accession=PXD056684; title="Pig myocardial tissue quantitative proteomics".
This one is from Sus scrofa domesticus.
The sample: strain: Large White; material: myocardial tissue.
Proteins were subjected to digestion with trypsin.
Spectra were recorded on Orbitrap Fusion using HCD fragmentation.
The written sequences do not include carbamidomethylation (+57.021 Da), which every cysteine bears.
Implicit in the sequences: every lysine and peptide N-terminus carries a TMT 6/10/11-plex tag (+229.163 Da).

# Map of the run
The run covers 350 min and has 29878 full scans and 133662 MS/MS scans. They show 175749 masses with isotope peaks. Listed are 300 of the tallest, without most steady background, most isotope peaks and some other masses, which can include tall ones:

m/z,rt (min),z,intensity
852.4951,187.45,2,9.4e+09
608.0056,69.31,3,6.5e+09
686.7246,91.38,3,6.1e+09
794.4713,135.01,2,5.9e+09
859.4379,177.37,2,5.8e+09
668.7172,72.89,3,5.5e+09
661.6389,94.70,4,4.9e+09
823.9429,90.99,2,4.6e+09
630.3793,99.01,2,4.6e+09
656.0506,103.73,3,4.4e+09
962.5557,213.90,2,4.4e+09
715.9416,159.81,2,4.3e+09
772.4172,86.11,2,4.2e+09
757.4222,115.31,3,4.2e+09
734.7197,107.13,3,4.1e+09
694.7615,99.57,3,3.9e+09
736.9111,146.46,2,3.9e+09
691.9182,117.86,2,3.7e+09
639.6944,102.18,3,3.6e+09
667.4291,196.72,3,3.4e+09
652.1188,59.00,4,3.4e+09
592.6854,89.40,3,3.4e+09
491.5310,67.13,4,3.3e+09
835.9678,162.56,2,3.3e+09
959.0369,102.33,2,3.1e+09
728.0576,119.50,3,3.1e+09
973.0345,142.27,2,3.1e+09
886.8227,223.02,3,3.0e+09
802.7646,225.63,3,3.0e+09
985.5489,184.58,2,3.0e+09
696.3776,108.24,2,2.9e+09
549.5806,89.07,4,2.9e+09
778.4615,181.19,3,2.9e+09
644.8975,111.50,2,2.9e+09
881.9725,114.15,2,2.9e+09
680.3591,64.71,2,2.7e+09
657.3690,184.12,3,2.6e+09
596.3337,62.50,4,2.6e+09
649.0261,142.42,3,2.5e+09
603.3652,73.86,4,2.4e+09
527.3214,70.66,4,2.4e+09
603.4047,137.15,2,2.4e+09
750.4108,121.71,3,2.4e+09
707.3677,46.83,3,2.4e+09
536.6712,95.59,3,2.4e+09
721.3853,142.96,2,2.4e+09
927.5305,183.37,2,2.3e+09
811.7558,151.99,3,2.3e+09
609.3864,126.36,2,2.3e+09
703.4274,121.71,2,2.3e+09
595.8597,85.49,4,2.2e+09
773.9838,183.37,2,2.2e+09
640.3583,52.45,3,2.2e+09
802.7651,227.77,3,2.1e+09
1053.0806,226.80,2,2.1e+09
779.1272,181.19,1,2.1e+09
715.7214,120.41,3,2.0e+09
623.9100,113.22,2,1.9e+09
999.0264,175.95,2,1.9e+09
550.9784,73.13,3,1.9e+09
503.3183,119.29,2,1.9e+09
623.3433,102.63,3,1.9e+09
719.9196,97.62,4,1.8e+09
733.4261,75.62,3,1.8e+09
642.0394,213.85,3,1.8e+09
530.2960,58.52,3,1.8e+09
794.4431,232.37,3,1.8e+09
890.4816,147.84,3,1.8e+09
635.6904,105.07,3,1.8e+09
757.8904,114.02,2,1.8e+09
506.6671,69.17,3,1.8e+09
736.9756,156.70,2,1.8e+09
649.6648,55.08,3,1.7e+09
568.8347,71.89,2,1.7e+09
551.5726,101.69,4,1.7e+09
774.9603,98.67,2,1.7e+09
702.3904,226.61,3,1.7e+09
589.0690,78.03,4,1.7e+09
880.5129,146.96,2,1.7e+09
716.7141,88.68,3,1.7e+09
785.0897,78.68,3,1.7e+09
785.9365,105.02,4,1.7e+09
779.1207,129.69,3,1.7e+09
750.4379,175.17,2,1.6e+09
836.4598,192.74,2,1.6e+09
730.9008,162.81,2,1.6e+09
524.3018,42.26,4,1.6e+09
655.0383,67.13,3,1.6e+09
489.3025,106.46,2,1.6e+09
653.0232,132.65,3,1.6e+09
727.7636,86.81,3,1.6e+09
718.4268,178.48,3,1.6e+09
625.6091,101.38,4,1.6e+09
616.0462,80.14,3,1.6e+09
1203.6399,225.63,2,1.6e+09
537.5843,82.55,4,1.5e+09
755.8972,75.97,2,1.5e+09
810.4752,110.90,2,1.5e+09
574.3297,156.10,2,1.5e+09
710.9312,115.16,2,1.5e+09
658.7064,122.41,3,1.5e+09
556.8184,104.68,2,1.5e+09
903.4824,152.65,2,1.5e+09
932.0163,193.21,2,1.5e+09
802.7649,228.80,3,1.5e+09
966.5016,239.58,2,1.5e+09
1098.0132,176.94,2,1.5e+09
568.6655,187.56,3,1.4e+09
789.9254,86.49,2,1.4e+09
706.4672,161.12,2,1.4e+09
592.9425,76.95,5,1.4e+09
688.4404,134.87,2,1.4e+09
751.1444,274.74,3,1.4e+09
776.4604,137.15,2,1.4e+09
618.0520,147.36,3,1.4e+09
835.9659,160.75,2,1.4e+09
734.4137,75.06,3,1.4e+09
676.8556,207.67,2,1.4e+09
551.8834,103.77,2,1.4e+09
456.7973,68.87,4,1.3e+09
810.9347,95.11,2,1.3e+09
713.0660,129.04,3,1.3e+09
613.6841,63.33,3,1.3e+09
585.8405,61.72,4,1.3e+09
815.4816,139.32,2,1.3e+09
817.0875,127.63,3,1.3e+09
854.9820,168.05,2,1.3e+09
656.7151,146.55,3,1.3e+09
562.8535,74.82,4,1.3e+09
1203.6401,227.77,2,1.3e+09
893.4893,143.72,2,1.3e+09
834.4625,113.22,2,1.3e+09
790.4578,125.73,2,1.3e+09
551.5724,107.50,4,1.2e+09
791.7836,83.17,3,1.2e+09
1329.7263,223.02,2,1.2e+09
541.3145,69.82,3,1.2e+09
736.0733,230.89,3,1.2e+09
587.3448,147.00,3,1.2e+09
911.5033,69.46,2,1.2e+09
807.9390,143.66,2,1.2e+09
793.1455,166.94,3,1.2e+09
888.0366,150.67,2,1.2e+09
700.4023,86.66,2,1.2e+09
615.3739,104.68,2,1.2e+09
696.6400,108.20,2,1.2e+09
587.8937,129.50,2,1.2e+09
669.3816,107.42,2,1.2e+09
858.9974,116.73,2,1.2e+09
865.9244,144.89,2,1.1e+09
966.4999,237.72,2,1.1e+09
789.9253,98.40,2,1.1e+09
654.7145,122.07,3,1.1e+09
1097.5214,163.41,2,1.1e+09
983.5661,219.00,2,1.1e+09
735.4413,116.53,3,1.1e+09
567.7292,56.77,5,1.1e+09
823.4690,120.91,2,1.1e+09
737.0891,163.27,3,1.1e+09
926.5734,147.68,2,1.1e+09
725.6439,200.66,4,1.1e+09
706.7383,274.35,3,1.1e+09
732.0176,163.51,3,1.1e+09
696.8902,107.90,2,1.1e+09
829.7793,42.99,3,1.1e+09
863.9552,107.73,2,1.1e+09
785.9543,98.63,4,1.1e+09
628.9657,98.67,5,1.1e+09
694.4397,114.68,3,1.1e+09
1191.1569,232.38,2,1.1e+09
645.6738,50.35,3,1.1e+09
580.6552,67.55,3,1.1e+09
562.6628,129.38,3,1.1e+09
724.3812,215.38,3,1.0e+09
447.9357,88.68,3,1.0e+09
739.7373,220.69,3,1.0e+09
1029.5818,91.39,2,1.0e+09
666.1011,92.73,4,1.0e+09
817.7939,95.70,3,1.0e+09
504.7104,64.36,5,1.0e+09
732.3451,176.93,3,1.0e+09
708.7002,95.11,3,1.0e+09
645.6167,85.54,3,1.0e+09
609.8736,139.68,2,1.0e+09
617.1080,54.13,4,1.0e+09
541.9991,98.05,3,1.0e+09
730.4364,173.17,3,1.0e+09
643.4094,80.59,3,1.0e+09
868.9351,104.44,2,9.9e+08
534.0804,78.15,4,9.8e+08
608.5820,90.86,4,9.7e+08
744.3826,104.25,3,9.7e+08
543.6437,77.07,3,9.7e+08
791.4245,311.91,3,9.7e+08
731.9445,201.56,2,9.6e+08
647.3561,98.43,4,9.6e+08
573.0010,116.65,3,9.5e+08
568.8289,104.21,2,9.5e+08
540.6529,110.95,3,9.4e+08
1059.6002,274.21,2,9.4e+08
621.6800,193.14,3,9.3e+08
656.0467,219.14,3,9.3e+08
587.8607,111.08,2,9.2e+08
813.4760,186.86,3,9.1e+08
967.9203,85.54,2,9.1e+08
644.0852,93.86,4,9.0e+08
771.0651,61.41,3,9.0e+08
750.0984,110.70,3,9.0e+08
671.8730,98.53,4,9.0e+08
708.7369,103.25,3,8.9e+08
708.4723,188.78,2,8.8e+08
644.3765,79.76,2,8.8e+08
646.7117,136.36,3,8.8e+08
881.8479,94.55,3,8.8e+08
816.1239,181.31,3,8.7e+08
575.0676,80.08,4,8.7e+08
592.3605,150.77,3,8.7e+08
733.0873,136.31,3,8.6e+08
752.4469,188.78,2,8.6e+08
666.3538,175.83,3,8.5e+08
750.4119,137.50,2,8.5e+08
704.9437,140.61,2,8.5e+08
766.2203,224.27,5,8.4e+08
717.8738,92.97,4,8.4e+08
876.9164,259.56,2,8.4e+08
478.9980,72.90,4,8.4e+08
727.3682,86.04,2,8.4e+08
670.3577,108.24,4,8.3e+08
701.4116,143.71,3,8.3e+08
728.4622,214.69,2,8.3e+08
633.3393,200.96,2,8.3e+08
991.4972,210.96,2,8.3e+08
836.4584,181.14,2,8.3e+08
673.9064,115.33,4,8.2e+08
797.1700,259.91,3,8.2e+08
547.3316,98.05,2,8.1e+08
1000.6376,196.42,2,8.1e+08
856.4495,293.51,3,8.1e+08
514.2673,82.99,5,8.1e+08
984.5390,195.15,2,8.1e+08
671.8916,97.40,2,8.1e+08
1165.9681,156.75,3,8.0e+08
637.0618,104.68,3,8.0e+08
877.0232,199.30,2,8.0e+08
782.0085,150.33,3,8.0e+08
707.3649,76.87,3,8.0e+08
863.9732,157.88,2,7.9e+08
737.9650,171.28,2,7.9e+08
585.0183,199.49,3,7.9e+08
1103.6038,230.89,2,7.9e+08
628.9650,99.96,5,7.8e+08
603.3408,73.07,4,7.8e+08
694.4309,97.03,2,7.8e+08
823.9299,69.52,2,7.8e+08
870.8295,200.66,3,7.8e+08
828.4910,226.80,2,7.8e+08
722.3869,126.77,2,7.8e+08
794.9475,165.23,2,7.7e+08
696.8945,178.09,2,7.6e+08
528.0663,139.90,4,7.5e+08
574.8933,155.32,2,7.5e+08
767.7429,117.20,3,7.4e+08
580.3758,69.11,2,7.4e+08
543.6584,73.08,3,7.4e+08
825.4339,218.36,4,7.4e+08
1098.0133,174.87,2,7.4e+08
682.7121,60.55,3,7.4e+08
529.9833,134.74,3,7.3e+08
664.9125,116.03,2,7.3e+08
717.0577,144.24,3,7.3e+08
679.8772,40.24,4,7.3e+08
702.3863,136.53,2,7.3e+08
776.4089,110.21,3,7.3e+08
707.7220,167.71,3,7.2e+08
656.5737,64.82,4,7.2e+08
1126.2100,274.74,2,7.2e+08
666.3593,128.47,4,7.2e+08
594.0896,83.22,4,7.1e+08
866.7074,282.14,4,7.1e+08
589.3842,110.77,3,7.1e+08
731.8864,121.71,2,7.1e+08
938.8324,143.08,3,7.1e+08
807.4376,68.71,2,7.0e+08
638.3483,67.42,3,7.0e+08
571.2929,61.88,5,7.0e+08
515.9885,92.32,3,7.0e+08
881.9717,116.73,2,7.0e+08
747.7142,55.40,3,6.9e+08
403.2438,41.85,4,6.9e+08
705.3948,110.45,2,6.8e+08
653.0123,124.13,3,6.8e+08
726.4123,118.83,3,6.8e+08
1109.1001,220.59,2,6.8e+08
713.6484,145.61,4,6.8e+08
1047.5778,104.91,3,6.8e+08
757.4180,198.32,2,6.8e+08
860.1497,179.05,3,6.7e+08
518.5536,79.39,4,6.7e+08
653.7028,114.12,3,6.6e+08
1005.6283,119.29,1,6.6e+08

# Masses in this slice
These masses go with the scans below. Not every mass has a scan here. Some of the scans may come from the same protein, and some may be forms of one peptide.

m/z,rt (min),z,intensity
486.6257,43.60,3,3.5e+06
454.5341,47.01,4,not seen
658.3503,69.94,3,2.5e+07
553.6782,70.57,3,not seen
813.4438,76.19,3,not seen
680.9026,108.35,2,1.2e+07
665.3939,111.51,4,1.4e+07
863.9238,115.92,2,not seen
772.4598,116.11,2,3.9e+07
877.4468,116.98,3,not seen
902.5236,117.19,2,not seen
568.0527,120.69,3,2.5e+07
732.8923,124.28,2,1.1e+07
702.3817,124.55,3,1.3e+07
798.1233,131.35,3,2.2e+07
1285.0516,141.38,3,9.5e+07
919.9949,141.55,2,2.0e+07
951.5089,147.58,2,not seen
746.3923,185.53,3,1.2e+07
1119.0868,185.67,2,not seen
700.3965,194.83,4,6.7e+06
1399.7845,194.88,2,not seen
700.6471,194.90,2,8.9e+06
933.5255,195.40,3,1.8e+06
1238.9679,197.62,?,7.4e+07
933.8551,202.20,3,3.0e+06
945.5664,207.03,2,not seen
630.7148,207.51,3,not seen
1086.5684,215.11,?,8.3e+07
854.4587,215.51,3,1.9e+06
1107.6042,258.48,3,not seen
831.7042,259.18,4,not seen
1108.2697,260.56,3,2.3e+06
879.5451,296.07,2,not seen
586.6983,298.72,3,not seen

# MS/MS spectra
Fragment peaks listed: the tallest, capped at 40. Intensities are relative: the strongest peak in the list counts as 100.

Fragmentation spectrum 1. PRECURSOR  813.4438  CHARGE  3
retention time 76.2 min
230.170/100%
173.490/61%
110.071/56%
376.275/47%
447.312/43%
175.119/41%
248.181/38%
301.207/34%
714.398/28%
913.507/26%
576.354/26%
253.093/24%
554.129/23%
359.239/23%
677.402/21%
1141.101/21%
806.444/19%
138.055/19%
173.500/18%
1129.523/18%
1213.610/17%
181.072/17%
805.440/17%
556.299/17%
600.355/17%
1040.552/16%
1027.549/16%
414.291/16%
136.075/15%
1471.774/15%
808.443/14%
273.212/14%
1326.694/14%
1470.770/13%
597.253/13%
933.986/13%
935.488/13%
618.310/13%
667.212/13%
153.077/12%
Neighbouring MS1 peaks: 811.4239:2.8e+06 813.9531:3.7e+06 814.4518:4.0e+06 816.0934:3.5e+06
Candidate sequences:
1. GEMAPLKENVSHVNDLAR, probability 60%
Protein: a variant or close relative of Dystrophin (DMD, Q5GN48), if the peptide is right
Fragment ions: 110.07: imm H; 175.12: y1; 230.17: tag ion; 359.24: y3; 618.31: b4; 1040.55: b15^2

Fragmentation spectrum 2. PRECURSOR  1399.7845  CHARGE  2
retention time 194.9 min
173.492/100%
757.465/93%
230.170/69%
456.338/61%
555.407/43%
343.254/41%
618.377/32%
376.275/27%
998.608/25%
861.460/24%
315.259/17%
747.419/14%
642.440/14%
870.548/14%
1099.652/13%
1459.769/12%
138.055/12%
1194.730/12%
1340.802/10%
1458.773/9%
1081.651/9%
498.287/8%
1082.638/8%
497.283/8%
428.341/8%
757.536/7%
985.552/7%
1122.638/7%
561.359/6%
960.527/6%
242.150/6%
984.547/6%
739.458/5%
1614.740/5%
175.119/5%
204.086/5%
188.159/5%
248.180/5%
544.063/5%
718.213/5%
Candidate sequences:
1. LLVSDIQTIQPSLNSVNEGGQK, probability 99%
Protein: Dystrophin (DMD, Q5GN48)
Fragment ions: 230.17: tag ion; 242.15: internal IQ; 315.26: a1; 343.25: b1; 376.28: y1; 428.34: a2; 456.34: b2; 555.41: b3; 561.36: y3; 618.38: y4; 642.44: b4; 739.46: b5-18; 747.42: y5; 757.47: b5; 861.46: y6; 870.55: b6; 960.53: y7; 998.61: b7; 1081.65: b8-18; 1082.64: b8-17; 1099.65: b8; 1194.73: b9-18; 1340.80: b10; 1458.77: y12; 1459.77: y12 13C

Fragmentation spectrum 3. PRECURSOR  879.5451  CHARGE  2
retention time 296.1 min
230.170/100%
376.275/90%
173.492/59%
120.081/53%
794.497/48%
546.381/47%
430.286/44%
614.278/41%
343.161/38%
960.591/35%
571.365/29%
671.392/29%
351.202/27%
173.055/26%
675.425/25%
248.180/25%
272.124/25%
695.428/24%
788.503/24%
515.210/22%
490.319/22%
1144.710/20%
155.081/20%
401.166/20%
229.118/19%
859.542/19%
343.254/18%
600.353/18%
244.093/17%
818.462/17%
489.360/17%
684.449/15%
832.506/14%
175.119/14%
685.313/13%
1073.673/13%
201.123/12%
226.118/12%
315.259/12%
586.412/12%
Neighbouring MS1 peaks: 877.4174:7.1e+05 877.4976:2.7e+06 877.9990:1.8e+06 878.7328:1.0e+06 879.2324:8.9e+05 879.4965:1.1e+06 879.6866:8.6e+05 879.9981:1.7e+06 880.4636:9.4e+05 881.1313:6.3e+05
Candidate sequences:
1. IQERVAREGIK as its M+1 isotope, probability 85%
Fragment ions: 230.17: tag ion; 315.26: a1; 343.25: b1; 376.28: y1; 489.36: y2; 546.38: y3; 600.35: b3; 675.43: y4

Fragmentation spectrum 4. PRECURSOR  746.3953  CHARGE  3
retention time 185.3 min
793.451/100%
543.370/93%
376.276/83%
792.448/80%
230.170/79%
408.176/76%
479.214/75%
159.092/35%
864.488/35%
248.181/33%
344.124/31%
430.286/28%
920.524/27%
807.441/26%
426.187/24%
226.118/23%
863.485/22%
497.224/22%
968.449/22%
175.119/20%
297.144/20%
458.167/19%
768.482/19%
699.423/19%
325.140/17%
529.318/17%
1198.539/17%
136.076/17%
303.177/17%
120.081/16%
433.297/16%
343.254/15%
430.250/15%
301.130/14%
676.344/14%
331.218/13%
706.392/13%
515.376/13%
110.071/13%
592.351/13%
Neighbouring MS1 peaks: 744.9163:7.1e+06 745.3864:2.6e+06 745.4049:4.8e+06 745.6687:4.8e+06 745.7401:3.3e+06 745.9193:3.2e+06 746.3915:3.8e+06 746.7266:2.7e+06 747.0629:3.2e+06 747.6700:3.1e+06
Candidate sequences:
1. LSIPQATVTEYEIMEQR, probability 99%
Protein: Dystrophin (DMD, Q5GN48)
Fragment ions: 136.08: imm Y; 175.12: y1; 230.17: tag ion; 303.18: y2; 343.25: b1; 430.29: b2; 515.38: a3; 543.37: b3; 676.34: y5; 768.48: b5; 968.45: y7; 1198.54: y9

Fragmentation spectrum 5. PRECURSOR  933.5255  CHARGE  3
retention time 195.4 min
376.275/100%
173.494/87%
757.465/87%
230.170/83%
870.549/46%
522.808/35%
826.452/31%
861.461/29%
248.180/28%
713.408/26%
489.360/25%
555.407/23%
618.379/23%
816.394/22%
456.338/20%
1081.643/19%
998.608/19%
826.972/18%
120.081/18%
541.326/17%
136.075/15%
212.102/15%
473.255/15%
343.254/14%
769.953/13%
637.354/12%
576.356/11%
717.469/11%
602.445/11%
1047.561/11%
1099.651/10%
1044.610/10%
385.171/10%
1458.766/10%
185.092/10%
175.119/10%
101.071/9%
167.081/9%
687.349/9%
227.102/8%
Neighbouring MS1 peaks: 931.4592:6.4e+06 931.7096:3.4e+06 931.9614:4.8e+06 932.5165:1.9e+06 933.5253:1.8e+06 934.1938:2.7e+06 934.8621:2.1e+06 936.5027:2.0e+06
Same neutral mass as scan 2, in a different charge state. The peaks in common include scan 2's b5, b6, b7, b8, y1, y4, y6 and y12.
Candidate sequences:
1. LLVSDIQTIQPSLNSVNEGGQK, probability 99%
Protein: Dystrophin (DMD, Q5GN48)
Fragment ions: 101.07: imm Q; 167.08: internal PS-18; 185.09: internal PS; 230.17: tag ion; 343.25: b1; 376.28: y1; 456.34: b2; 555.41: b3; 618.38: y4; 757.47: b5; 861.46: y6; 870.55: b6; 998.61: b7; 1047.56: y8; 1081.64: b8-18; 1099.65: b8; 1458.77: y12

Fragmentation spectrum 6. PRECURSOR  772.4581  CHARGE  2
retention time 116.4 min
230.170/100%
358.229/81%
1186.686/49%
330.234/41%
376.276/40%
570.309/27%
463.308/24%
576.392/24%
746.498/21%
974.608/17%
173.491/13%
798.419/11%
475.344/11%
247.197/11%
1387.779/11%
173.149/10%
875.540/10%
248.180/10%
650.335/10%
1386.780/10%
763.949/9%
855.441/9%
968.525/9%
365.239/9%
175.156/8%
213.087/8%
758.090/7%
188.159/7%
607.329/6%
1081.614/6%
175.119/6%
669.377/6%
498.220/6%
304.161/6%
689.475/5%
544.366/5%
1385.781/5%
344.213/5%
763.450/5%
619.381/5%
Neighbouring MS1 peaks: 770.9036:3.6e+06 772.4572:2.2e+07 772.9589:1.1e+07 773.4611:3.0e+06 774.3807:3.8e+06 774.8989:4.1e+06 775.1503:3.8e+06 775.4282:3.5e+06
Candidate sequences:
1. QPDVEGILSK, probability 99%
Protein: a variant or close relative of Dystrophin (DMD, Q5GN48)
Fragment ions: 213.09: internal PD; 230.17: tag ion; 330.23: a1; 358.23: b1; 365.24: y5-17^2; 376.28: y1; 463.31: y2; 498.22: internal PDVEG; 570.31: b3; 576.39: y3; 669.38: b4; 689.48: y4; 746.50: y5; 763.45: precursor-18^2; 763.95: precursor-17^2; 798.42: b5; 855.44: b6; 875.54: y6; 968.53: b7; 974.61: y7; 1081.61: b8; 1186.69: y9

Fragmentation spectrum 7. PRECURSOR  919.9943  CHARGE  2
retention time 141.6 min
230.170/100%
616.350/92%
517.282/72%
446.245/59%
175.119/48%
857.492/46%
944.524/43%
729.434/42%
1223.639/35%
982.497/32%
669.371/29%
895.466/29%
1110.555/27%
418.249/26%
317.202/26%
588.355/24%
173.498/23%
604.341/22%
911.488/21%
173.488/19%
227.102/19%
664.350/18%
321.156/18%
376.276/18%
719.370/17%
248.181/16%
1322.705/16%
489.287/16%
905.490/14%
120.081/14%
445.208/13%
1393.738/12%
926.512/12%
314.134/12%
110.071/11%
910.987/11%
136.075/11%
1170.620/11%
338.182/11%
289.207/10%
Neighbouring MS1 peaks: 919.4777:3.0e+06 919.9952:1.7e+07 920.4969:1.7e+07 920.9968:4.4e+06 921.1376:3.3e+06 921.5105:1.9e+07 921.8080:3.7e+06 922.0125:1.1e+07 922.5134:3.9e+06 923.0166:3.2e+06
Candidate sequences:
1. SEAVLQSPEFAIYR, probability 99%
Protein: Dystrophin (DMD, Q5GN48)
Fragment ions: 120.08: imm F; 136.08: imm Y; 175.12: y1; 227.10: internal PE; 230.17: tag ion; 289.21: a1; 314.13: internal SPE; 317.20: b1; 321.16: y2-17; 338.18: y2; 418.25: a2; 445.21: internal PEFA; 446.25: b2; 489.29: a3; 517.28: b3; 588.36: a4; 616.35: b4; 669.37: y5; 729.43: b5; 857.49: b6; 895.47: y7; 910.99: precursor-18^2; 911.49: precursor-17^2; 926.51: b7-18; 944.52: b7; 982.50: y8; 1110.56: y9; 1170.62: b9; 1223.64: y10; 1322.71: y11; 1393.74: y12
Probable co-eluting peptide: FASEIAGVDDLGTTGR [z=2] - 604.34: y6; 664.35: b4; 719.37: y7; 905.49: b7

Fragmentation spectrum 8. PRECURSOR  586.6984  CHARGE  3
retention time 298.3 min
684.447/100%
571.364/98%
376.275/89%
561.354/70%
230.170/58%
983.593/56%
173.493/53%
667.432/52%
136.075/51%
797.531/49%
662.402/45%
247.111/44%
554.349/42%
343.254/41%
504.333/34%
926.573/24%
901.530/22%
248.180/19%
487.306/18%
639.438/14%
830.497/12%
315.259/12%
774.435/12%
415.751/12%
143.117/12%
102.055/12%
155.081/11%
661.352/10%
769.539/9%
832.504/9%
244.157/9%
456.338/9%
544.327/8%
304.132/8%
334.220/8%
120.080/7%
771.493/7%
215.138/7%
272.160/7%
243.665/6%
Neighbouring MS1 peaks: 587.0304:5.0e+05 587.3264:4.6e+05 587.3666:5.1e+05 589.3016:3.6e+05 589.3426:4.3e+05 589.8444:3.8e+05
Candidate sequences:
1. LLDLLEGLTGQK, probability 99%
Protein: Dystrophin (DMD, Q5GN48)
Fragment ions: 102.06: imm E; 215.14: internal LT; 230.17: tag ion; 244.16: y2-17^2; 272.16: internal GLT; 315.26: a1; 343.25: b1; 376.28: y1; 456.34: b2; 487.31: y2-17; 504.33: y2; 544.33: y3-17; 561.35: y3; 571.36: b3; 662.40: y4; 684.45: b4; 769.54: a5; 797.53: b5; 832.50: y6; 926.57: b6; 983.59: b7

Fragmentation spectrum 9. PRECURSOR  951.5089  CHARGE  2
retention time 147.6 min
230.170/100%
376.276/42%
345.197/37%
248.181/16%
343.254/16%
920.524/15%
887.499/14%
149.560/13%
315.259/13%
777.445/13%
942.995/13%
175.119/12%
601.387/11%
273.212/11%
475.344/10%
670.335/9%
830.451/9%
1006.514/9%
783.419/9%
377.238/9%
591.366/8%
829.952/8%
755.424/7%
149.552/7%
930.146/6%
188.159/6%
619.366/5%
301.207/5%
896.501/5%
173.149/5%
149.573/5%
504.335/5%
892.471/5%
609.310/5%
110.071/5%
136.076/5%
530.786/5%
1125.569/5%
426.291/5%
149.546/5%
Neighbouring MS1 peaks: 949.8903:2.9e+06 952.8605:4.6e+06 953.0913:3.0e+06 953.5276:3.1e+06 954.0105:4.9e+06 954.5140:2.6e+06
Candidate sequences:
1. DPNNLLNDWSQK, probability 99%
Protein: 26S proteasome non-ATPase regulatory subunit 12 (PSMD12, A0A4X1SWC8)
Fragment ions: 230.17: tag ion; 345.20: b1; 376.28: y1; 504.34: y2; 591.37: y3; 670.34: b4; 755.42: a5; 777.45: y4; 783.42: b5; 892.47: y5; 896.50: b6; 943.00: precursor-17^2; 1006.51: y6; 1125.57: b8

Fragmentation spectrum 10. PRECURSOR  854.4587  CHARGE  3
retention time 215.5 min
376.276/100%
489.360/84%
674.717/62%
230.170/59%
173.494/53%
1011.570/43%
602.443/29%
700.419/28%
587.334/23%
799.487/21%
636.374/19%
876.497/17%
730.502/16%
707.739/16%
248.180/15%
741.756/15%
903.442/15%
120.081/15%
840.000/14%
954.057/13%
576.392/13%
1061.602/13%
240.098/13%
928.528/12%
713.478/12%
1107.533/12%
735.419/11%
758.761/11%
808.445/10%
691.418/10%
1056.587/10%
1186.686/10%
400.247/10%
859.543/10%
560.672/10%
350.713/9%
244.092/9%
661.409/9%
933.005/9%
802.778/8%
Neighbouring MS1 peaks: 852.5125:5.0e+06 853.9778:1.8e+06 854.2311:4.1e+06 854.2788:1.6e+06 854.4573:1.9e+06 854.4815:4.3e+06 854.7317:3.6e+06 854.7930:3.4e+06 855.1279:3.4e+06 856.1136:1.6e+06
Candidate sequences:
1. SAQALVEQMVNEGVNADSIK, probability 99%
Protein: Dystrophin (DMD, Q5GN48)
Fragment ions: 230.17: tag ion; 376.28: y1; 489.36: y2; 576.39: y3; 587.33: b4; 691.42: y4; 700.42: b5; 799.49: b6; 876.50: y6; 928.53: b7; 1056.59: b8
Probable co-eluting peptide: VMAENEFGIGVPVETVDAVK [z=3] - 661.41: y4; 903.44: b6; 1107.53: b8; 1186.69: y9

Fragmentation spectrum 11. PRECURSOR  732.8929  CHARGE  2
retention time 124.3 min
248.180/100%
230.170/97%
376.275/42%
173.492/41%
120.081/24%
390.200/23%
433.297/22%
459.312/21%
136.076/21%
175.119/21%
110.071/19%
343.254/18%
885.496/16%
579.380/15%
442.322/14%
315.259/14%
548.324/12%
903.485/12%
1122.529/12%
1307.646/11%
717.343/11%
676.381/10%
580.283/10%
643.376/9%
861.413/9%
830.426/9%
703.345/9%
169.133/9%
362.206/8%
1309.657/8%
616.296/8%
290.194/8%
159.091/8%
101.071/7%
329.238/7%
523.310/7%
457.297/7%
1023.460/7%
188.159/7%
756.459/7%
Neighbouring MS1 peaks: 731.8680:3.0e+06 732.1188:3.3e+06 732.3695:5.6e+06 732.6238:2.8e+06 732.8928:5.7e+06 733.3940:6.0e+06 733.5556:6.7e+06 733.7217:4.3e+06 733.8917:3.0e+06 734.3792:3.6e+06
Candidate sequences:
1. LNWLEYQNR, probability 99%
Protein: Dystrophin (DMD, Q5GN48)
Fragment ions: 101.07: imm Q; 136.08: imm Y; 159.09: imm W; 175.12: y1; 230.17: tag ion; 315.26: a1; 343.25: b1; 457.30: b2; 580.28: y4; 643.38: b3; 756.46: b4; 885.50: b5; 1122.53: y8

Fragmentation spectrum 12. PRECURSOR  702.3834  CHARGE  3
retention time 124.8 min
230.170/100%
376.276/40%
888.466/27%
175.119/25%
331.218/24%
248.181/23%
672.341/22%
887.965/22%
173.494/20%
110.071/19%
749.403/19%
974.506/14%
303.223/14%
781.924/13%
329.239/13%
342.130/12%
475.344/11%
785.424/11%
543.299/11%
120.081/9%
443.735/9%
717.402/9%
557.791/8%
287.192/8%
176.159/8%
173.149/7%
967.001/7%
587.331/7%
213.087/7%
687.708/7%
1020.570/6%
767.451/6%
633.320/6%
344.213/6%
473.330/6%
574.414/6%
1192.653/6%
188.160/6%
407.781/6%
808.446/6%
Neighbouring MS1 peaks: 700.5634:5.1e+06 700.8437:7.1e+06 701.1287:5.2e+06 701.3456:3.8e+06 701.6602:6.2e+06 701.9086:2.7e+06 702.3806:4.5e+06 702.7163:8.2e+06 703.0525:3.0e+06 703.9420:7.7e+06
Candidate sequences:
1. TPDELQTAVEEMKR, probability 99%
Protein: Dystrophin (DMD, Q5GN48)
Fragment ions: 175.12: y1; 230.17: tag ion; 303.22: a1; 331.22: b1; 342.13: internal PDE; 543.30: b3; 672.34: b4; 717.40: y10^2; 781.92: y11^2; 785.42: b5; 887.97: y13^2; 888.47: y13^2 13C; 1020.57: y6; 1192.65: y8

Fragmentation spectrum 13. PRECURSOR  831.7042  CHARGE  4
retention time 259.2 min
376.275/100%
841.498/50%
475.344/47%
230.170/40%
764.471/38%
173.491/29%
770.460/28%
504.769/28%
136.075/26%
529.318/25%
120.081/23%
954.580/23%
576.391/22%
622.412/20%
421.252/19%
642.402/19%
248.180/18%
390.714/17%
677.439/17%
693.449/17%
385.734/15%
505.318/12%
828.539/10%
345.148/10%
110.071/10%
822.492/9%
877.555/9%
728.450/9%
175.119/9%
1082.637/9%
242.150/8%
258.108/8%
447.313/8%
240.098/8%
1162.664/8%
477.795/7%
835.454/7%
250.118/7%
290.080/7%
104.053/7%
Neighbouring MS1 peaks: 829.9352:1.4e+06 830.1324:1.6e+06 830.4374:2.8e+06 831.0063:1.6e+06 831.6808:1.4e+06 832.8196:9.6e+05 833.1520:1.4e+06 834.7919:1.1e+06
Candidate sequences:
1. LGELQALQSSLQEQQN[Deamidated]GLNYLSTTVK as its M+2 isotope, probability 65%
2. LGELQALQSSLQEQQNGLN[Deamidated]YLSTTVK as its M+2 isotope, probability 10%
Protein: Dystrophin (DMD, Q5GN48), if the peptide is right
Fragment ions for the leading candidate: 136.08: imm Y; 230.17: tag ion; 240.10: internal QE-18; 242.15: internal LQ; 258.11: internal QE; 376.28: y1; 475.34: y2; 529.32: b3; 576.39: y3; 642.40: b4; 677.44: y4; 764.47: y5; 770.46: b5; 841.50: b6; 877.56: y6; 954.58: b7; 1082.64: b8

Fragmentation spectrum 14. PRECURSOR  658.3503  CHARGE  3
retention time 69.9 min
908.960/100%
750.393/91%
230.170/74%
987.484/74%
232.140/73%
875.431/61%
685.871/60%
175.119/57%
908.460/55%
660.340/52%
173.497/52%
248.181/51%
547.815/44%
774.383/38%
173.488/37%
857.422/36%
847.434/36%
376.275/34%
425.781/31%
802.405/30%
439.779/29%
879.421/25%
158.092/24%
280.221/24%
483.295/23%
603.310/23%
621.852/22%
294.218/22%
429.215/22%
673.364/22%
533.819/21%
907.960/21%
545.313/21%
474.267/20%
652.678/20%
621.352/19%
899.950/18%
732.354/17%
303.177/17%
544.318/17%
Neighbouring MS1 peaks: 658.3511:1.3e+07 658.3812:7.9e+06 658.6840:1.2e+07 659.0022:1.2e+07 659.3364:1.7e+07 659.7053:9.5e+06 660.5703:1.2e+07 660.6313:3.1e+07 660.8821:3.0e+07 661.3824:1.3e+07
Candidate sequences:
1. KYQSEFEEIEGR, probability 99%
Protein: Dystrophin (DMD, Q5GN48)
Fragment ions: 158.09: y1-17; 175.12: y1; 230.17: tag ion; 232.14: y2; 294.22: b1^2; 439.78: b3^2; 474.27: y4; 483.30: b4^2; 547.82: b5^2; 603.31: y5; 621.35: b6^2; 621.85: b6^2 13C; 652.68: precursor-17^3; 685.87: b7^2; 732.35: y6; 750.39: b8^2; 879.42: y7
Probable co-eluting peptide: LSDDNTIGQEEIQQR [z=3] - 303.18: y2; 544.32: y4; 545.31: b3; 660.34: b4; 673.36: y5; 774.38: b5; 802.41: y6; 875.43: b6; 987.48: y8

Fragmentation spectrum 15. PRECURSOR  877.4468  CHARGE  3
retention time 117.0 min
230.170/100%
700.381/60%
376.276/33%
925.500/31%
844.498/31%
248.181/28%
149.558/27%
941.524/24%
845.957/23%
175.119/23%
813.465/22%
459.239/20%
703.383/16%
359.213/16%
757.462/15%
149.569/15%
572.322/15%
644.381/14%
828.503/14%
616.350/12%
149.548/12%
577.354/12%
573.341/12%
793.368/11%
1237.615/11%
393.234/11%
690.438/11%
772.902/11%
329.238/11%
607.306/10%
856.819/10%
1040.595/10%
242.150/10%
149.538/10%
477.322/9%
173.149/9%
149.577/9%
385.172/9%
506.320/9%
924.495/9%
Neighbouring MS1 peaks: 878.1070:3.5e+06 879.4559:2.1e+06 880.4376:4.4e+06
Candidate sequences:
1. GSLESPATDVFGYTEEGEKR, probability 60%
Protein: 26S proteasome non-ATPase regulatory subunit 12 (PSMD12, A0A4X1SWC8), if the peptide is right
Fragment ions: 175.12: y1; 230.17: tag ion; 616.35: b4; 644.38: y3-17; 703.38: b5

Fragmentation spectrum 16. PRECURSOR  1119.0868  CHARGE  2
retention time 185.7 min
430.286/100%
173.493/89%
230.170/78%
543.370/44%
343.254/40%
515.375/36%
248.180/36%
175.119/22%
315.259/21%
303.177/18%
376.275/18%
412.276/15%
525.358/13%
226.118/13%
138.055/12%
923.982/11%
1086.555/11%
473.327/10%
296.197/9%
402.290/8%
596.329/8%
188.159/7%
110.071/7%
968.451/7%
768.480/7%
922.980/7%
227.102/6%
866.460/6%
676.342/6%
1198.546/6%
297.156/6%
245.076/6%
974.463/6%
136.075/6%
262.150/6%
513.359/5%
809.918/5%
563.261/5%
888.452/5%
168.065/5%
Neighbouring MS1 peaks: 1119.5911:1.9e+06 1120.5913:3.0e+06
Same neutral mass as scan 4, at another charge and at about the same time. Shared peaks include scan 4's b2, b3, b5, y1, y2, y5, y7 and y9.
Candidate sequences:
1. LSIPQATVTEYEIMEQR, probability 99%
Protein: Dystrophin (DMD, Q5GN48)
Fragment ions: 136.08: imm Y; 175.12: y1; 226.12: internal PQ; 230.17: tag ion; 297.16: internal PQA; 303.18: y2; 315.26: a1; 343.25: b1; 402.29: a2; 412.28: b2-18; 430.29: b2; 515.38: a3; 525.36: b3-18; 543.37: b3; 563.26: y4; 676.34: y5; 768.48: b5; 968.45: y7; 1198.55: y9

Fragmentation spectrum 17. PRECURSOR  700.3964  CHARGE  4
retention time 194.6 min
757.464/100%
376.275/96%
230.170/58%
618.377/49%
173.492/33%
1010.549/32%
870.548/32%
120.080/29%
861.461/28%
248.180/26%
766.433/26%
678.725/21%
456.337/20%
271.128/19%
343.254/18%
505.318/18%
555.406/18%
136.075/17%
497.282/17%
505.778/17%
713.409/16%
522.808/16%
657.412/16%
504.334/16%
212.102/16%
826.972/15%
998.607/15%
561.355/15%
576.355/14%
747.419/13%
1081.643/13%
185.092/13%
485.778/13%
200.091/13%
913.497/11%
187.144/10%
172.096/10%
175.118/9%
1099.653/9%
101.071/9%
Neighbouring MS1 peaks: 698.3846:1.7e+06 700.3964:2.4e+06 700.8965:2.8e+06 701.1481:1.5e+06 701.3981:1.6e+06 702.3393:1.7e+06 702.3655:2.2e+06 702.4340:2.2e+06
The same neutral mass as scan 5, in a different charge state. Recurring here: that scan's b3, b5, b6, b7, b8, y1, y4 and y6.
Candidate sequences:
1. LLVSDIQTIQPSLNSVNEGGQK, probability 99%
Protein: Dystrophin (DMD, Q5GN48)
Fragment ions: 101.07: imm Q; 185.09: internal PS; 230.17: tag ion; 343.25: b1; 376.28: y1; 456.34: b2; 504.33: y2; 555.41: b3; 561.36: y3; 618.38: y4; 747.42: y5; 757.46: b5; 861.46: y6; 870.55: b6; 998.61: b7; 1081.64: b8-18; 1099.65: b8

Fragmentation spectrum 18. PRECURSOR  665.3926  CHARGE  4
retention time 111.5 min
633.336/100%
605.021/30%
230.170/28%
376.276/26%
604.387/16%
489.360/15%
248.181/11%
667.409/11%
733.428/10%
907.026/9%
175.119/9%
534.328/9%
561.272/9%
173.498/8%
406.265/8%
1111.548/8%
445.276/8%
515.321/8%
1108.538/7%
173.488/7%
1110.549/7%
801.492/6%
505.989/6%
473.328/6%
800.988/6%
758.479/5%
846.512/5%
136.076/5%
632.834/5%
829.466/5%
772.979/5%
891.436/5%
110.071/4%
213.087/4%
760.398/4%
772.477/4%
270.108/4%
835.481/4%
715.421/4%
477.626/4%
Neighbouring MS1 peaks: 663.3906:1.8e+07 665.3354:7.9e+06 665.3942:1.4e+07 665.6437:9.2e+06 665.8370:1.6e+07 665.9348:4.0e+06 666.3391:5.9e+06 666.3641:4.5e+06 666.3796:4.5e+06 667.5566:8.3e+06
Candidate sequences:
1. KMEKEPLGPDLEDLK, probability 99%
Protein: Dystrophin (DMD, Q5GN48)
Fragment ions: 230.17: tag ion; 270.11: internal GPD; 376.28: y1; 445.28: b5^3; 477.63: b6^3; 489.36: y2; 515.32: b7^3; 534.33: b8^3; 604.39: y3; 605.02: b10^3; 667.41: b5^2; 715.42: y4-18; 733.43: y4; 772.48: b7^2; 772.98: b7^2 13C; 800.99: b8^2; 801.49: b8^2 13C; 846.51: y5; 907.03: b10^2

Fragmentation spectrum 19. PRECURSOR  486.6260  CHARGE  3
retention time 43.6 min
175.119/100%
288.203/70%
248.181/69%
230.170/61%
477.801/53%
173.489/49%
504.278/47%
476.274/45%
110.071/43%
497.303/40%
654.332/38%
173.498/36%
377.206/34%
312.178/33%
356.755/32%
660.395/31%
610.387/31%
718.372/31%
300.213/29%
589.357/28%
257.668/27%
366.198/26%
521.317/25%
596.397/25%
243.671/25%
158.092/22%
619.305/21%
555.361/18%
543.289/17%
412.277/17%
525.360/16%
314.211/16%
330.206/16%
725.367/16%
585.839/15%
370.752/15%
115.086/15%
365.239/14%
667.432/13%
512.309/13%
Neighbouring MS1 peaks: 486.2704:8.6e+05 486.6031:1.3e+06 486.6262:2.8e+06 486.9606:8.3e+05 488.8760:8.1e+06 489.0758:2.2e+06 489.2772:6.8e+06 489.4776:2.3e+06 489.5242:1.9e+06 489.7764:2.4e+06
Candidate sequences:
1. RQIIVDSEIR, probability 99%
Protein: Dystrophin (DMD, Q5GN48)
Fragment ions: 158.09: y1-17; 175.12: y1; 230.17: tag ion; 257.67: b2^2; 288.20: y2; 314.21: b3^2; 370.75: b4^2; 477.80: b6^2; 497.30: b2-17; 504.28: y4; 512.31: b7-18^2; 521.32: b7^2; 585.84: b8^2; 610.39: b3-17; 619.31: y5; 718.37: y6
Probable co-eluting peptide: M[Oxidation]VLAAAGGVEHR [z=3] - 312.18: y2; 476.27: b2; 589.36: b3; 654.33: y6; 660.40: b4; 725.37: y7

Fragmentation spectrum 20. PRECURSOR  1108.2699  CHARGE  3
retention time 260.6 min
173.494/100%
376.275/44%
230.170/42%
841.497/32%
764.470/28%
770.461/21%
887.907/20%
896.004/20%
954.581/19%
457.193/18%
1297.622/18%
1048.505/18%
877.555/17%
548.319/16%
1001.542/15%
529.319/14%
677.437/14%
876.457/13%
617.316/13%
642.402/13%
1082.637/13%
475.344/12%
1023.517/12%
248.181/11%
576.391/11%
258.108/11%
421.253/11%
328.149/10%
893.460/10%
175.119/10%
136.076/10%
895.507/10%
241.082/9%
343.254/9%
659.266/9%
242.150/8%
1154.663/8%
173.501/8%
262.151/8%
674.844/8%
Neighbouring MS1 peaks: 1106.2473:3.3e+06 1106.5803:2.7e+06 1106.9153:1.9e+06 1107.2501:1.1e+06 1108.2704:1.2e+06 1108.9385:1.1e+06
Candidate sequences:
1. LGELQALQSSLQEQQN[Deamidated]GLNYLSTTVK as its M+1 isotope, probability 75%
Protein: Dystrophin (DMD, Q5GN48), if the peptide is right
Fragment ions: 136.08: imm Y; 230.17: tag ion; 343.25: b1; 376.28: y1; 475.34: y2; 529.32: b3; 576.39: y3; 642.40: b4; 677.44: y4; 764.47: y5; 770.46: b5; 841.50: b6; 877.56: y6; 954.58: b7; 1082.64: b8; 1154.66: y8

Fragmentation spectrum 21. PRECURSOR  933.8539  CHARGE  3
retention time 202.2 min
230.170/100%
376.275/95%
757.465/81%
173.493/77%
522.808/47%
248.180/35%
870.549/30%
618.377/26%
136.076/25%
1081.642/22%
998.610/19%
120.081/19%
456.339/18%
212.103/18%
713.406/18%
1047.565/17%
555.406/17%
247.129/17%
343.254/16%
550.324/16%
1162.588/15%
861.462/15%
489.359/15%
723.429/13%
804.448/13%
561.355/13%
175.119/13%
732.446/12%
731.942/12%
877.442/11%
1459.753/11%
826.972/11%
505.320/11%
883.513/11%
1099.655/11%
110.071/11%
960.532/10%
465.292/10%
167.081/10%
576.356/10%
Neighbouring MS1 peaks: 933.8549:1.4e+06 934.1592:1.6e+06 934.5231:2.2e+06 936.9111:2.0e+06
Compared with scan 17, the neutral mass is about 0.98 Da heavier. Shared peaks include that scan's b5, b6, b7, b8, y1, y3, y4 and y6.
Candidate sequences:
1. LLVSDIQTIQPSLN[Deamidated]SVNEGGQK, probability 99%
Protein: Dystrophin (DMD, Q5GN48)
Fragment ions: 230.17: tag ion; 343.25: b1; 376.28: y1; 456.34: b2; 555.41: b3; 561.36: y3; 618.38: y4; 757.47: b5; 861.46: y6; 870.55: b6; 960.53: y7; 998.61: b7; 1047.57: y8; 1081.64: b8-18; 1099.66: b8; 1162.59: y9; 1459.75: y12

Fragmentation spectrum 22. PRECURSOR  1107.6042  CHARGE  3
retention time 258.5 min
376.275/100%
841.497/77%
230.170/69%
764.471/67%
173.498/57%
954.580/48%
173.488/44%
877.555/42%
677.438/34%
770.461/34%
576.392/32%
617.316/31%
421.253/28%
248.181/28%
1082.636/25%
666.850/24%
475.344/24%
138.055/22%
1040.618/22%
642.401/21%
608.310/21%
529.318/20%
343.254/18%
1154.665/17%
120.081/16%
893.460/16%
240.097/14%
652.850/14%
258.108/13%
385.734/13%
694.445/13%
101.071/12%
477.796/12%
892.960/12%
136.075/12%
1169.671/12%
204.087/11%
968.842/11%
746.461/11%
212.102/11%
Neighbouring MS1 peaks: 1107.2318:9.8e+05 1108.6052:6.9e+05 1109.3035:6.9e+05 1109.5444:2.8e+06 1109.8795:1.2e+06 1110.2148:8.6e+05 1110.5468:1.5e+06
Candidate sequences:
1. LGELQALQSSLQEQQNGLNYLSTTVK, probability 99%
Protein: Dystrophin (DMD, Q5GN48)
Fragment ions: 101.07: imm Q; 136.08: imm Y; 230.17: tag ion; 240.10: internal QE-18; 258.11: internal QE; 343.25: b1; 376.28: y1; 475.34: y2; 529.32: b3; 576.39: y3; 642.40: b4; 677.44: y4; 746.46: y5-18; 764.47: y5; 770.46: b5; 841.50: b6; 877.56: y6; 954.58: b7; 1040.62: y7; 1082.64: b8; 1154.67: y8; 1169.67: b9

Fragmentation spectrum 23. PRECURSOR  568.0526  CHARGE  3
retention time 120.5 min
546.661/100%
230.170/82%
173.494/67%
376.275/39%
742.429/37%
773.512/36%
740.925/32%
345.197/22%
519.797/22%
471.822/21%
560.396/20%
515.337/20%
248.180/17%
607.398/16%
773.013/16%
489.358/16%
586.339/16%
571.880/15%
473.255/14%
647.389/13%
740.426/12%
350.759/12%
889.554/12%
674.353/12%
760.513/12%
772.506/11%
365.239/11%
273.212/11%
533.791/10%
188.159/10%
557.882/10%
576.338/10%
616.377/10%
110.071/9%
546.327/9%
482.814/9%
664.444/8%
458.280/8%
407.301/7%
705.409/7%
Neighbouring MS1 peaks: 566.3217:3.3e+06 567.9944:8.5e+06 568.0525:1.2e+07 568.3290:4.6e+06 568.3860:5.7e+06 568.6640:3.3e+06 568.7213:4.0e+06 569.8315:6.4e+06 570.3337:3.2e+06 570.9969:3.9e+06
Candidate sequences:
1. LKIESIALK, probability 99%
Protein: Dystrophin (DMD, Q5GN48)
Fragment ions: 230.17: tag ion; 350.76: b2^2; 376.28: y1; 407.30: b3^2; 471.82: b4^2; 489.36: y2; 515.34: b5^2; 560.40: y3; 571.88: b6^2; 607.40: b7^2; 760.51: y5; 889.55: y6

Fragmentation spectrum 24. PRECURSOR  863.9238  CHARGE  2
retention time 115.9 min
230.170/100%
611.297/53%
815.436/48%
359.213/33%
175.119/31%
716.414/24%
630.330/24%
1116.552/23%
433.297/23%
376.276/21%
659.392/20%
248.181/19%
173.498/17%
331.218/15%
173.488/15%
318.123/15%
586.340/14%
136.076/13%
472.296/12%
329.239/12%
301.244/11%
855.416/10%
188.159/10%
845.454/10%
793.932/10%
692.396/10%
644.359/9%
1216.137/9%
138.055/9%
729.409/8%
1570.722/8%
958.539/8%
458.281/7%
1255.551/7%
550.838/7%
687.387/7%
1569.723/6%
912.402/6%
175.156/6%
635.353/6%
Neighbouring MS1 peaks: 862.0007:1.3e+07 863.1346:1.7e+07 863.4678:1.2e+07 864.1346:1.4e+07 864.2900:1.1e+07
Candidate sequences:
1. ELNTQWDYICR, probability 99%
Protein: Dystrophin (DMD, Q5GN48)
Fragment ions: 136.08: imm Y; 175.12: y1; 230.17: tag ion; 318.12: y2-17; 331.22: a1; 359.21: b1; 472.30: b2; 586.34: b3; 611.30: y4; 659.39: a4; 687.39: b4; 855.42: precursor-17^2; 912.40: y6; 1116.55: b7; 1255.55: y9

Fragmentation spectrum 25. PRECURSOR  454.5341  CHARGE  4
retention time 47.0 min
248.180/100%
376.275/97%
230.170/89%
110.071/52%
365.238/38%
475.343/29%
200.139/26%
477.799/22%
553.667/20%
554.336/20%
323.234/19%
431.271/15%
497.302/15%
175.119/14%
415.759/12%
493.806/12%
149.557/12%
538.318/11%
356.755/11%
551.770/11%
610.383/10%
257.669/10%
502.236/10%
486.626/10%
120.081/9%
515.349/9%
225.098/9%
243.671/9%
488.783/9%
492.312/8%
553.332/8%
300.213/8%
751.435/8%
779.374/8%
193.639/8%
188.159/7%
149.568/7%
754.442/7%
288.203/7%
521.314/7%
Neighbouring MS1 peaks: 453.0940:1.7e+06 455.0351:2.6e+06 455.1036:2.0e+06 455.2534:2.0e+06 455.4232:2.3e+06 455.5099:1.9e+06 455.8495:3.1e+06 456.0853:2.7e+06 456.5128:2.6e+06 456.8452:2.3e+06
Compared with scan 19, the neutral mass is about 357.25 Da heavier. The peaks in common include scan 19's b2^2, b6^2 and b7^2.
Candidate sequences:
1. RQIIVDSEIRK, probability 99%
Protein: Dystrophin (DMD, Q5GN48)
Fragment ions: 193.64: b1^2; 230.17: tag ion; 257.67: b2^2; 323.23: y3^2; 376.28: y1; 431.27: y5^2; 477.80: b6^2; 488.78: y6^2; 497.30: b2-17; 515.35: y2-17; 521.31: b7^2; 538.32: y7^2; 610.38: b3-17

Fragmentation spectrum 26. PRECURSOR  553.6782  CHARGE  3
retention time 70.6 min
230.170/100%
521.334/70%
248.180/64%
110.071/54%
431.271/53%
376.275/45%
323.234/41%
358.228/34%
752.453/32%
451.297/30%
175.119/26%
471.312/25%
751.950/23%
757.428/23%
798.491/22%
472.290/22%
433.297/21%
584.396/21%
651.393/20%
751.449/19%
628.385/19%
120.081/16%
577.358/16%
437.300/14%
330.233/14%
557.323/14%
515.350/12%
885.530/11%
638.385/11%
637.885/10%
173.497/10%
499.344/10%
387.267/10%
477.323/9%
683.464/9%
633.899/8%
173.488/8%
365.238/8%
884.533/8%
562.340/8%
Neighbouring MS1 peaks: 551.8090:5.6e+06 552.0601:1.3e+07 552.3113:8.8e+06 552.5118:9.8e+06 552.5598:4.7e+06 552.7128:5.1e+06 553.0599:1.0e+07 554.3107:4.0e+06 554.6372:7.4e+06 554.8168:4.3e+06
Relative to scan 25, this peptide measures about 156.09 Da lighter. The peaks in common include scan 25's y1, y3^2 and y5^2.
Candidate sequences:
1. QIIVDSEIRK, probability 99%
Protein: Dystrophin (DMD, Q5GN48)
Fragment ions: 230.17: tag ion; 323.23: y3^2; 330.23: a1; 358.23: b1; 376.28: y1; 431.27: y5^2; 471.31: b2; 515.35: y2-17; 584.40: b3; 683.46: b4; 798.49: b5; 885.53: b6
Probable co-eluting peptide: VAVEEVDEEGK [z=3] - 433.30: y2; 499.34: b3; 562.34: y3; 628.39: b4; 757.43: b5

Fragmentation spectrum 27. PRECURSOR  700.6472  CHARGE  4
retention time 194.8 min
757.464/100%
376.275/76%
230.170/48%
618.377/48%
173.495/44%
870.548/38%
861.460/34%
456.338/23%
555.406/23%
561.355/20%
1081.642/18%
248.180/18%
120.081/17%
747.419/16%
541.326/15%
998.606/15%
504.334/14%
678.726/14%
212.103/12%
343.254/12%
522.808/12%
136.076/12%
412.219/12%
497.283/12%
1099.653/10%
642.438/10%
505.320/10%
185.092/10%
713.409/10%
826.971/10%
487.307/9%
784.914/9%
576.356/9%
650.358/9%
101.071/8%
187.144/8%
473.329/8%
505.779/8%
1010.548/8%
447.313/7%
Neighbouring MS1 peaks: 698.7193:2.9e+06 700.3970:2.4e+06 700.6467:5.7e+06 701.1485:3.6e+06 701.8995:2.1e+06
Candidate sequences:
1. LLVSDIQTIQPSLNSVNEGGQK as its M+1 isotope, probability 98%
Protein: Dystrophin (DMD, Q5GN48)
Fragment ions: 101.07: imm Q; 185.09: internal PS; 230.17: tag ion; 343.25: b1; 376.28: y1; 412.22: internal PSLN; 456.34: b2; 487.31: y2-17; 504.33: y2; 555.41: b3; 561.36: y3; 618.38: y4; 642.44: b4; 747.42: y5; 757.46: b5; 784.91: y13-18^2; 861.46: y6; 870.55: b6; 998.61: b7; 1081.64: b8-18; 1099.65: b8

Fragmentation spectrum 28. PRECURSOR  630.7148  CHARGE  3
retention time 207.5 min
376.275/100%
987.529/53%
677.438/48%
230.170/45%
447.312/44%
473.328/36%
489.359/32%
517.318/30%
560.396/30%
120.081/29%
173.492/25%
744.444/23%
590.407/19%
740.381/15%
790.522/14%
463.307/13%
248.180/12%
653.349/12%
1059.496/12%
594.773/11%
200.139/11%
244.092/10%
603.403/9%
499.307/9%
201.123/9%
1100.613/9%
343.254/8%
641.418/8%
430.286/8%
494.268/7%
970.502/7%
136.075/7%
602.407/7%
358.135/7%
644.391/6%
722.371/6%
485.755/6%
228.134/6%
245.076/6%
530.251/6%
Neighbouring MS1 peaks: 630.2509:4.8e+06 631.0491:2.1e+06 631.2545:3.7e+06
Candidate sequences:
1. LSSLNQDLLSTLK, probability 99%
Protein: Dystrophin (DMD, Q5GN48)
Fragment ions: 200.14: internal LN-28; 201.12: internal SL; 228.13: internal LN; 230.17: tag ion; 244.09: internal QD; 343.25: b1; 358.14: internal NQD; 376.28: y1; 430.29: b2; 489.36: y2; 499.31: b3-18; 517.32: b3; 590.41: y3; 677.44: y4; 744.44: b5; 790.52: y5; 970.50: b7-17; 987.53: b7; 1100.61: b8

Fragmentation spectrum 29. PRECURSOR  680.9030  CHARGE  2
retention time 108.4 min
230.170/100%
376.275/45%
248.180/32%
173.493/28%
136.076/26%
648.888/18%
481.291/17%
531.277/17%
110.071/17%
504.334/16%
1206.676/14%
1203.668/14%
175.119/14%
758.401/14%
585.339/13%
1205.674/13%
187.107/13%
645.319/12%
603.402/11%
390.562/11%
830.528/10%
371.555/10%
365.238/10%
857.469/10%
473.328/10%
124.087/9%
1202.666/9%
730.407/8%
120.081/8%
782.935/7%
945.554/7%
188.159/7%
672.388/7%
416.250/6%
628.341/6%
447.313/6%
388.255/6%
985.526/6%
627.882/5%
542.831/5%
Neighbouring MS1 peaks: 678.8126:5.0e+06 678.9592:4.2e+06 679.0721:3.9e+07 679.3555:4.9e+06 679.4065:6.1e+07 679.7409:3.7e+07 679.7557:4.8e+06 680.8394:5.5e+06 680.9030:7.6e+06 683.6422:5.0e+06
Candidate sequences:
1. WDNLVQK, probability 99%
Protein: Dystrophin (DMD, Q5GN48)
Fragment ions: 230.17: tag ion; 376.28: y1; 388.26: a1; 416.25: b1; 504.33: y2; 531.28: b2; 603.40: y3; 645.32: b3; 672.39: precursor-17^2; 730.41: a4; 758.40: b4; 830.53: y5; 857.47: b5; 945.55: y6; 985.53: b6

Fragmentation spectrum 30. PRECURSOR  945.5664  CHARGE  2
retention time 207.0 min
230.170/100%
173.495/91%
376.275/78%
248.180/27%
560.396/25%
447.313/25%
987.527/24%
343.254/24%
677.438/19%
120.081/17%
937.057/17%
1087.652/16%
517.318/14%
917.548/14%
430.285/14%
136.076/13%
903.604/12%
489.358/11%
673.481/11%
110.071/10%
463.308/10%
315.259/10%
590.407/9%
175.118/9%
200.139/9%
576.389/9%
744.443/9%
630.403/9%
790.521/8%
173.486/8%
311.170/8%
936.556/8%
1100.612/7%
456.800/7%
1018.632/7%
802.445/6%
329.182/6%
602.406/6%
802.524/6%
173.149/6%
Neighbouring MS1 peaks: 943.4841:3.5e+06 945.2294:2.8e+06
Same neutral mass as scan 28, at another charge and at about the same time. Shared peaks include scan 28's b5, b7, b8, y1, y2, y3, y4 and y5.
Candidate sequences:
1. LSSLNQDLLSTLK, probability 99%
Protein: Dystrophin (DMD, Q5GN48)
Fragment ions: 230.17: tag ion; 315.26: a1; 343.25: b1; 376.28: y1; 430.29: b2; 489.36: y2; 517.32: b3; 590.41: y3; 602.41: a4; 630.40: b4; 677.44: y4; 744.44: b5; 790.52: y5; 903.60: y6; 936.56: precursor-18^2; 937.06: precursor-17^2; 987.53: b7; 1018.63: y7; 1100.61: b8

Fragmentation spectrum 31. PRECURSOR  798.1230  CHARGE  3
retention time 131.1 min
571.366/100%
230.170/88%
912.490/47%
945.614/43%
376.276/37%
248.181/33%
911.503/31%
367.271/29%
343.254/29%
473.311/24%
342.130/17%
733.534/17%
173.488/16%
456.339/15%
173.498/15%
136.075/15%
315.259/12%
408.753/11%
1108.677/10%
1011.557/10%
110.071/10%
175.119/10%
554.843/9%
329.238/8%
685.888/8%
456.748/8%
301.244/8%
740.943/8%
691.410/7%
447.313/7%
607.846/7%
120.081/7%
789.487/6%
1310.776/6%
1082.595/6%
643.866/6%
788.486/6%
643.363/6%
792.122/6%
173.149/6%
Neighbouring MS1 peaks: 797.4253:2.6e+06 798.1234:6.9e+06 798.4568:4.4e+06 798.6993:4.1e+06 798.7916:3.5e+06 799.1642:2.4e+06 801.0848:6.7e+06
Candidate sequences:
1. IIDPEDVATTYPDKK, probability 50%
2. LLDPEDVATTYPDKK, probability 50%
These differ only by I and L, which have the same mass.
Protein: Dystrophin (DMD, Q5GN48)
Fragment ions for the leading candidate: 136.08: imm Y; 230.17: tag ion; 315.26: a1; 342.13: internal DPE; 343.25: b1; 367.27: y2^2; 376.28: y1; 456.34: b2; 473.31: y4^2; 554.84: y5^2; 571.37: b3; 691.41: y8^2; 733.53: y2; 740.94: y9^2; 792.12: precursor-18^3; 911.50: y12^2; 912.49: b6; 945.61: y4; 1011.56: b7; 1082.60: b8; 1108.68: y5; 1310.78: y7

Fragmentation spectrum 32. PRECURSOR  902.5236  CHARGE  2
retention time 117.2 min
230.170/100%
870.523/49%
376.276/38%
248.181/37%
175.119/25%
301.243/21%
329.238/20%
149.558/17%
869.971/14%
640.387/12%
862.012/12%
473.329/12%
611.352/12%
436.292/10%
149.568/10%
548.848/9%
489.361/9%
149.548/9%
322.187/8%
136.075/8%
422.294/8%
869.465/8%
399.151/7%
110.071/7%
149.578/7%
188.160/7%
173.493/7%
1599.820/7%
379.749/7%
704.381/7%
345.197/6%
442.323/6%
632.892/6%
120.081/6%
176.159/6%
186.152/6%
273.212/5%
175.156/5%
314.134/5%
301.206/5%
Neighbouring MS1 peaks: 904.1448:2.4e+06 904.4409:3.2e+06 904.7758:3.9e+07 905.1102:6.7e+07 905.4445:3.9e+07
Candidate sequences:
1. VLM[Oxidation]DLQNQQLK, probability 99%
Protein: Dystrophin (DMD, Q5GN48)
Fragment ions: 230.17: tag ion; 301.24: a1; 329.24: b1; 376.28: y1; 442.32: b2; 489.36: y2; 640.39: b4-64; 704.38: b4; 870.52: precursor-64^2

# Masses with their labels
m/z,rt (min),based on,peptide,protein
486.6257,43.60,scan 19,RQIIVDSEIR,DMD
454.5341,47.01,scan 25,RQIIVDSEIRK,DMD
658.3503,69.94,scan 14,KYQSEFEEIEGR,DMD
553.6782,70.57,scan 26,QIIVDSEIRK,DMD
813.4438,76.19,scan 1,GEMAPLKENVSHVNDLAR (uncertain),"a variant or close relative of DMD, if the peptide is right"
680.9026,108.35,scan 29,WDNLVQK,DMD
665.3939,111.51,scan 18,KMEKEPLGPDLEDLK,DMD
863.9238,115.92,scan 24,ELNTQWDYICR,DMD
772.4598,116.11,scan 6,QPDVEGILSK,a variant or close relative of DMD
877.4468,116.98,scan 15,GSLESPATDVFGYTEEGEKR (uncertain),"PSMD12, if the peptide is right"
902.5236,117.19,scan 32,VLM[Oxidation]DLQNQQLK,DMD
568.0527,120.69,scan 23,LKIESIALK,DMD
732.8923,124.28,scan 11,LNWLEYQNR,DMD
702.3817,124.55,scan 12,TPDELQTAVEEMKR,DMD
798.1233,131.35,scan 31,IIDPEDVATTYPDKK (I or L uncertain),DMD
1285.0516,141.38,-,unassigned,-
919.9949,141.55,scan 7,SEAVLQSPEFAIYR,DMD
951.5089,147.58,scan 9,DPNNLLNDWSQK,PSMD12
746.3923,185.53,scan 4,LSIPQATVTEYEIMEQR,DMD
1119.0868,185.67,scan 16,LSIPQATVTEYEIMEQR,DMD
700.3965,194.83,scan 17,LLVSDIQTIQPSLNSVNEGGQK,DMD
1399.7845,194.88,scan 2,LLVSDIQTIQPSLNSVNEGGQK,DMD
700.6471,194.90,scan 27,LLVSDIQTIQPSLNSVNEGGQK as its M+1 isotope,DMD
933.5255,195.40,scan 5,LLVSDIQTIQPSLNSVNEGGQK,DMD
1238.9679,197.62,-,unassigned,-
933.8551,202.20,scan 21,LLVSDIQTIQPSLN[Deamidated]SVNEGGQK,DMD
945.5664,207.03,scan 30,LSSLNQDLLSTLK,DMD
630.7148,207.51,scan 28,LSSLNQDLLSTLK,DMD
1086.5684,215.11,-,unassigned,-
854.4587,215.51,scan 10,SAQALVEQMVNEGVNADSIK,DMD
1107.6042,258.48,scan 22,LGELQALQSSLQEQQNGLNYLSTTVK,DMD
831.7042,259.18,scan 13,LGELQALQSSLQEQQN[Deamidated]GLNYLSTTVK as its M+2 isotope (uncertain),"DMD, if the peptide is right"
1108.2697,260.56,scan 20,LGELQALQSSLQEQQN[Deamidated]GLNYLSTTVK as its M+1 isotope (uncertain),"DMD, if the peptide is right"
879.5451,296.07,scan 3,IQERVAREGIK as its M+1 isotope,-
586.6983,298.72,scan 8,LLDLLEGLTGQK,DMD

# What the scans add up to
- Scans 2, 4, 5, 6, 7, 8, 10, 11, 12, 14, 16, 17, 18, 19, 21, 22, 23, 24, 25, 26, 27, 28, 29, 30, 31 and 32: 20 peptides of Dystrophin (DMD, Q5GN48) or of its close relatives. Scans 1, 13 and 20 may belong here too.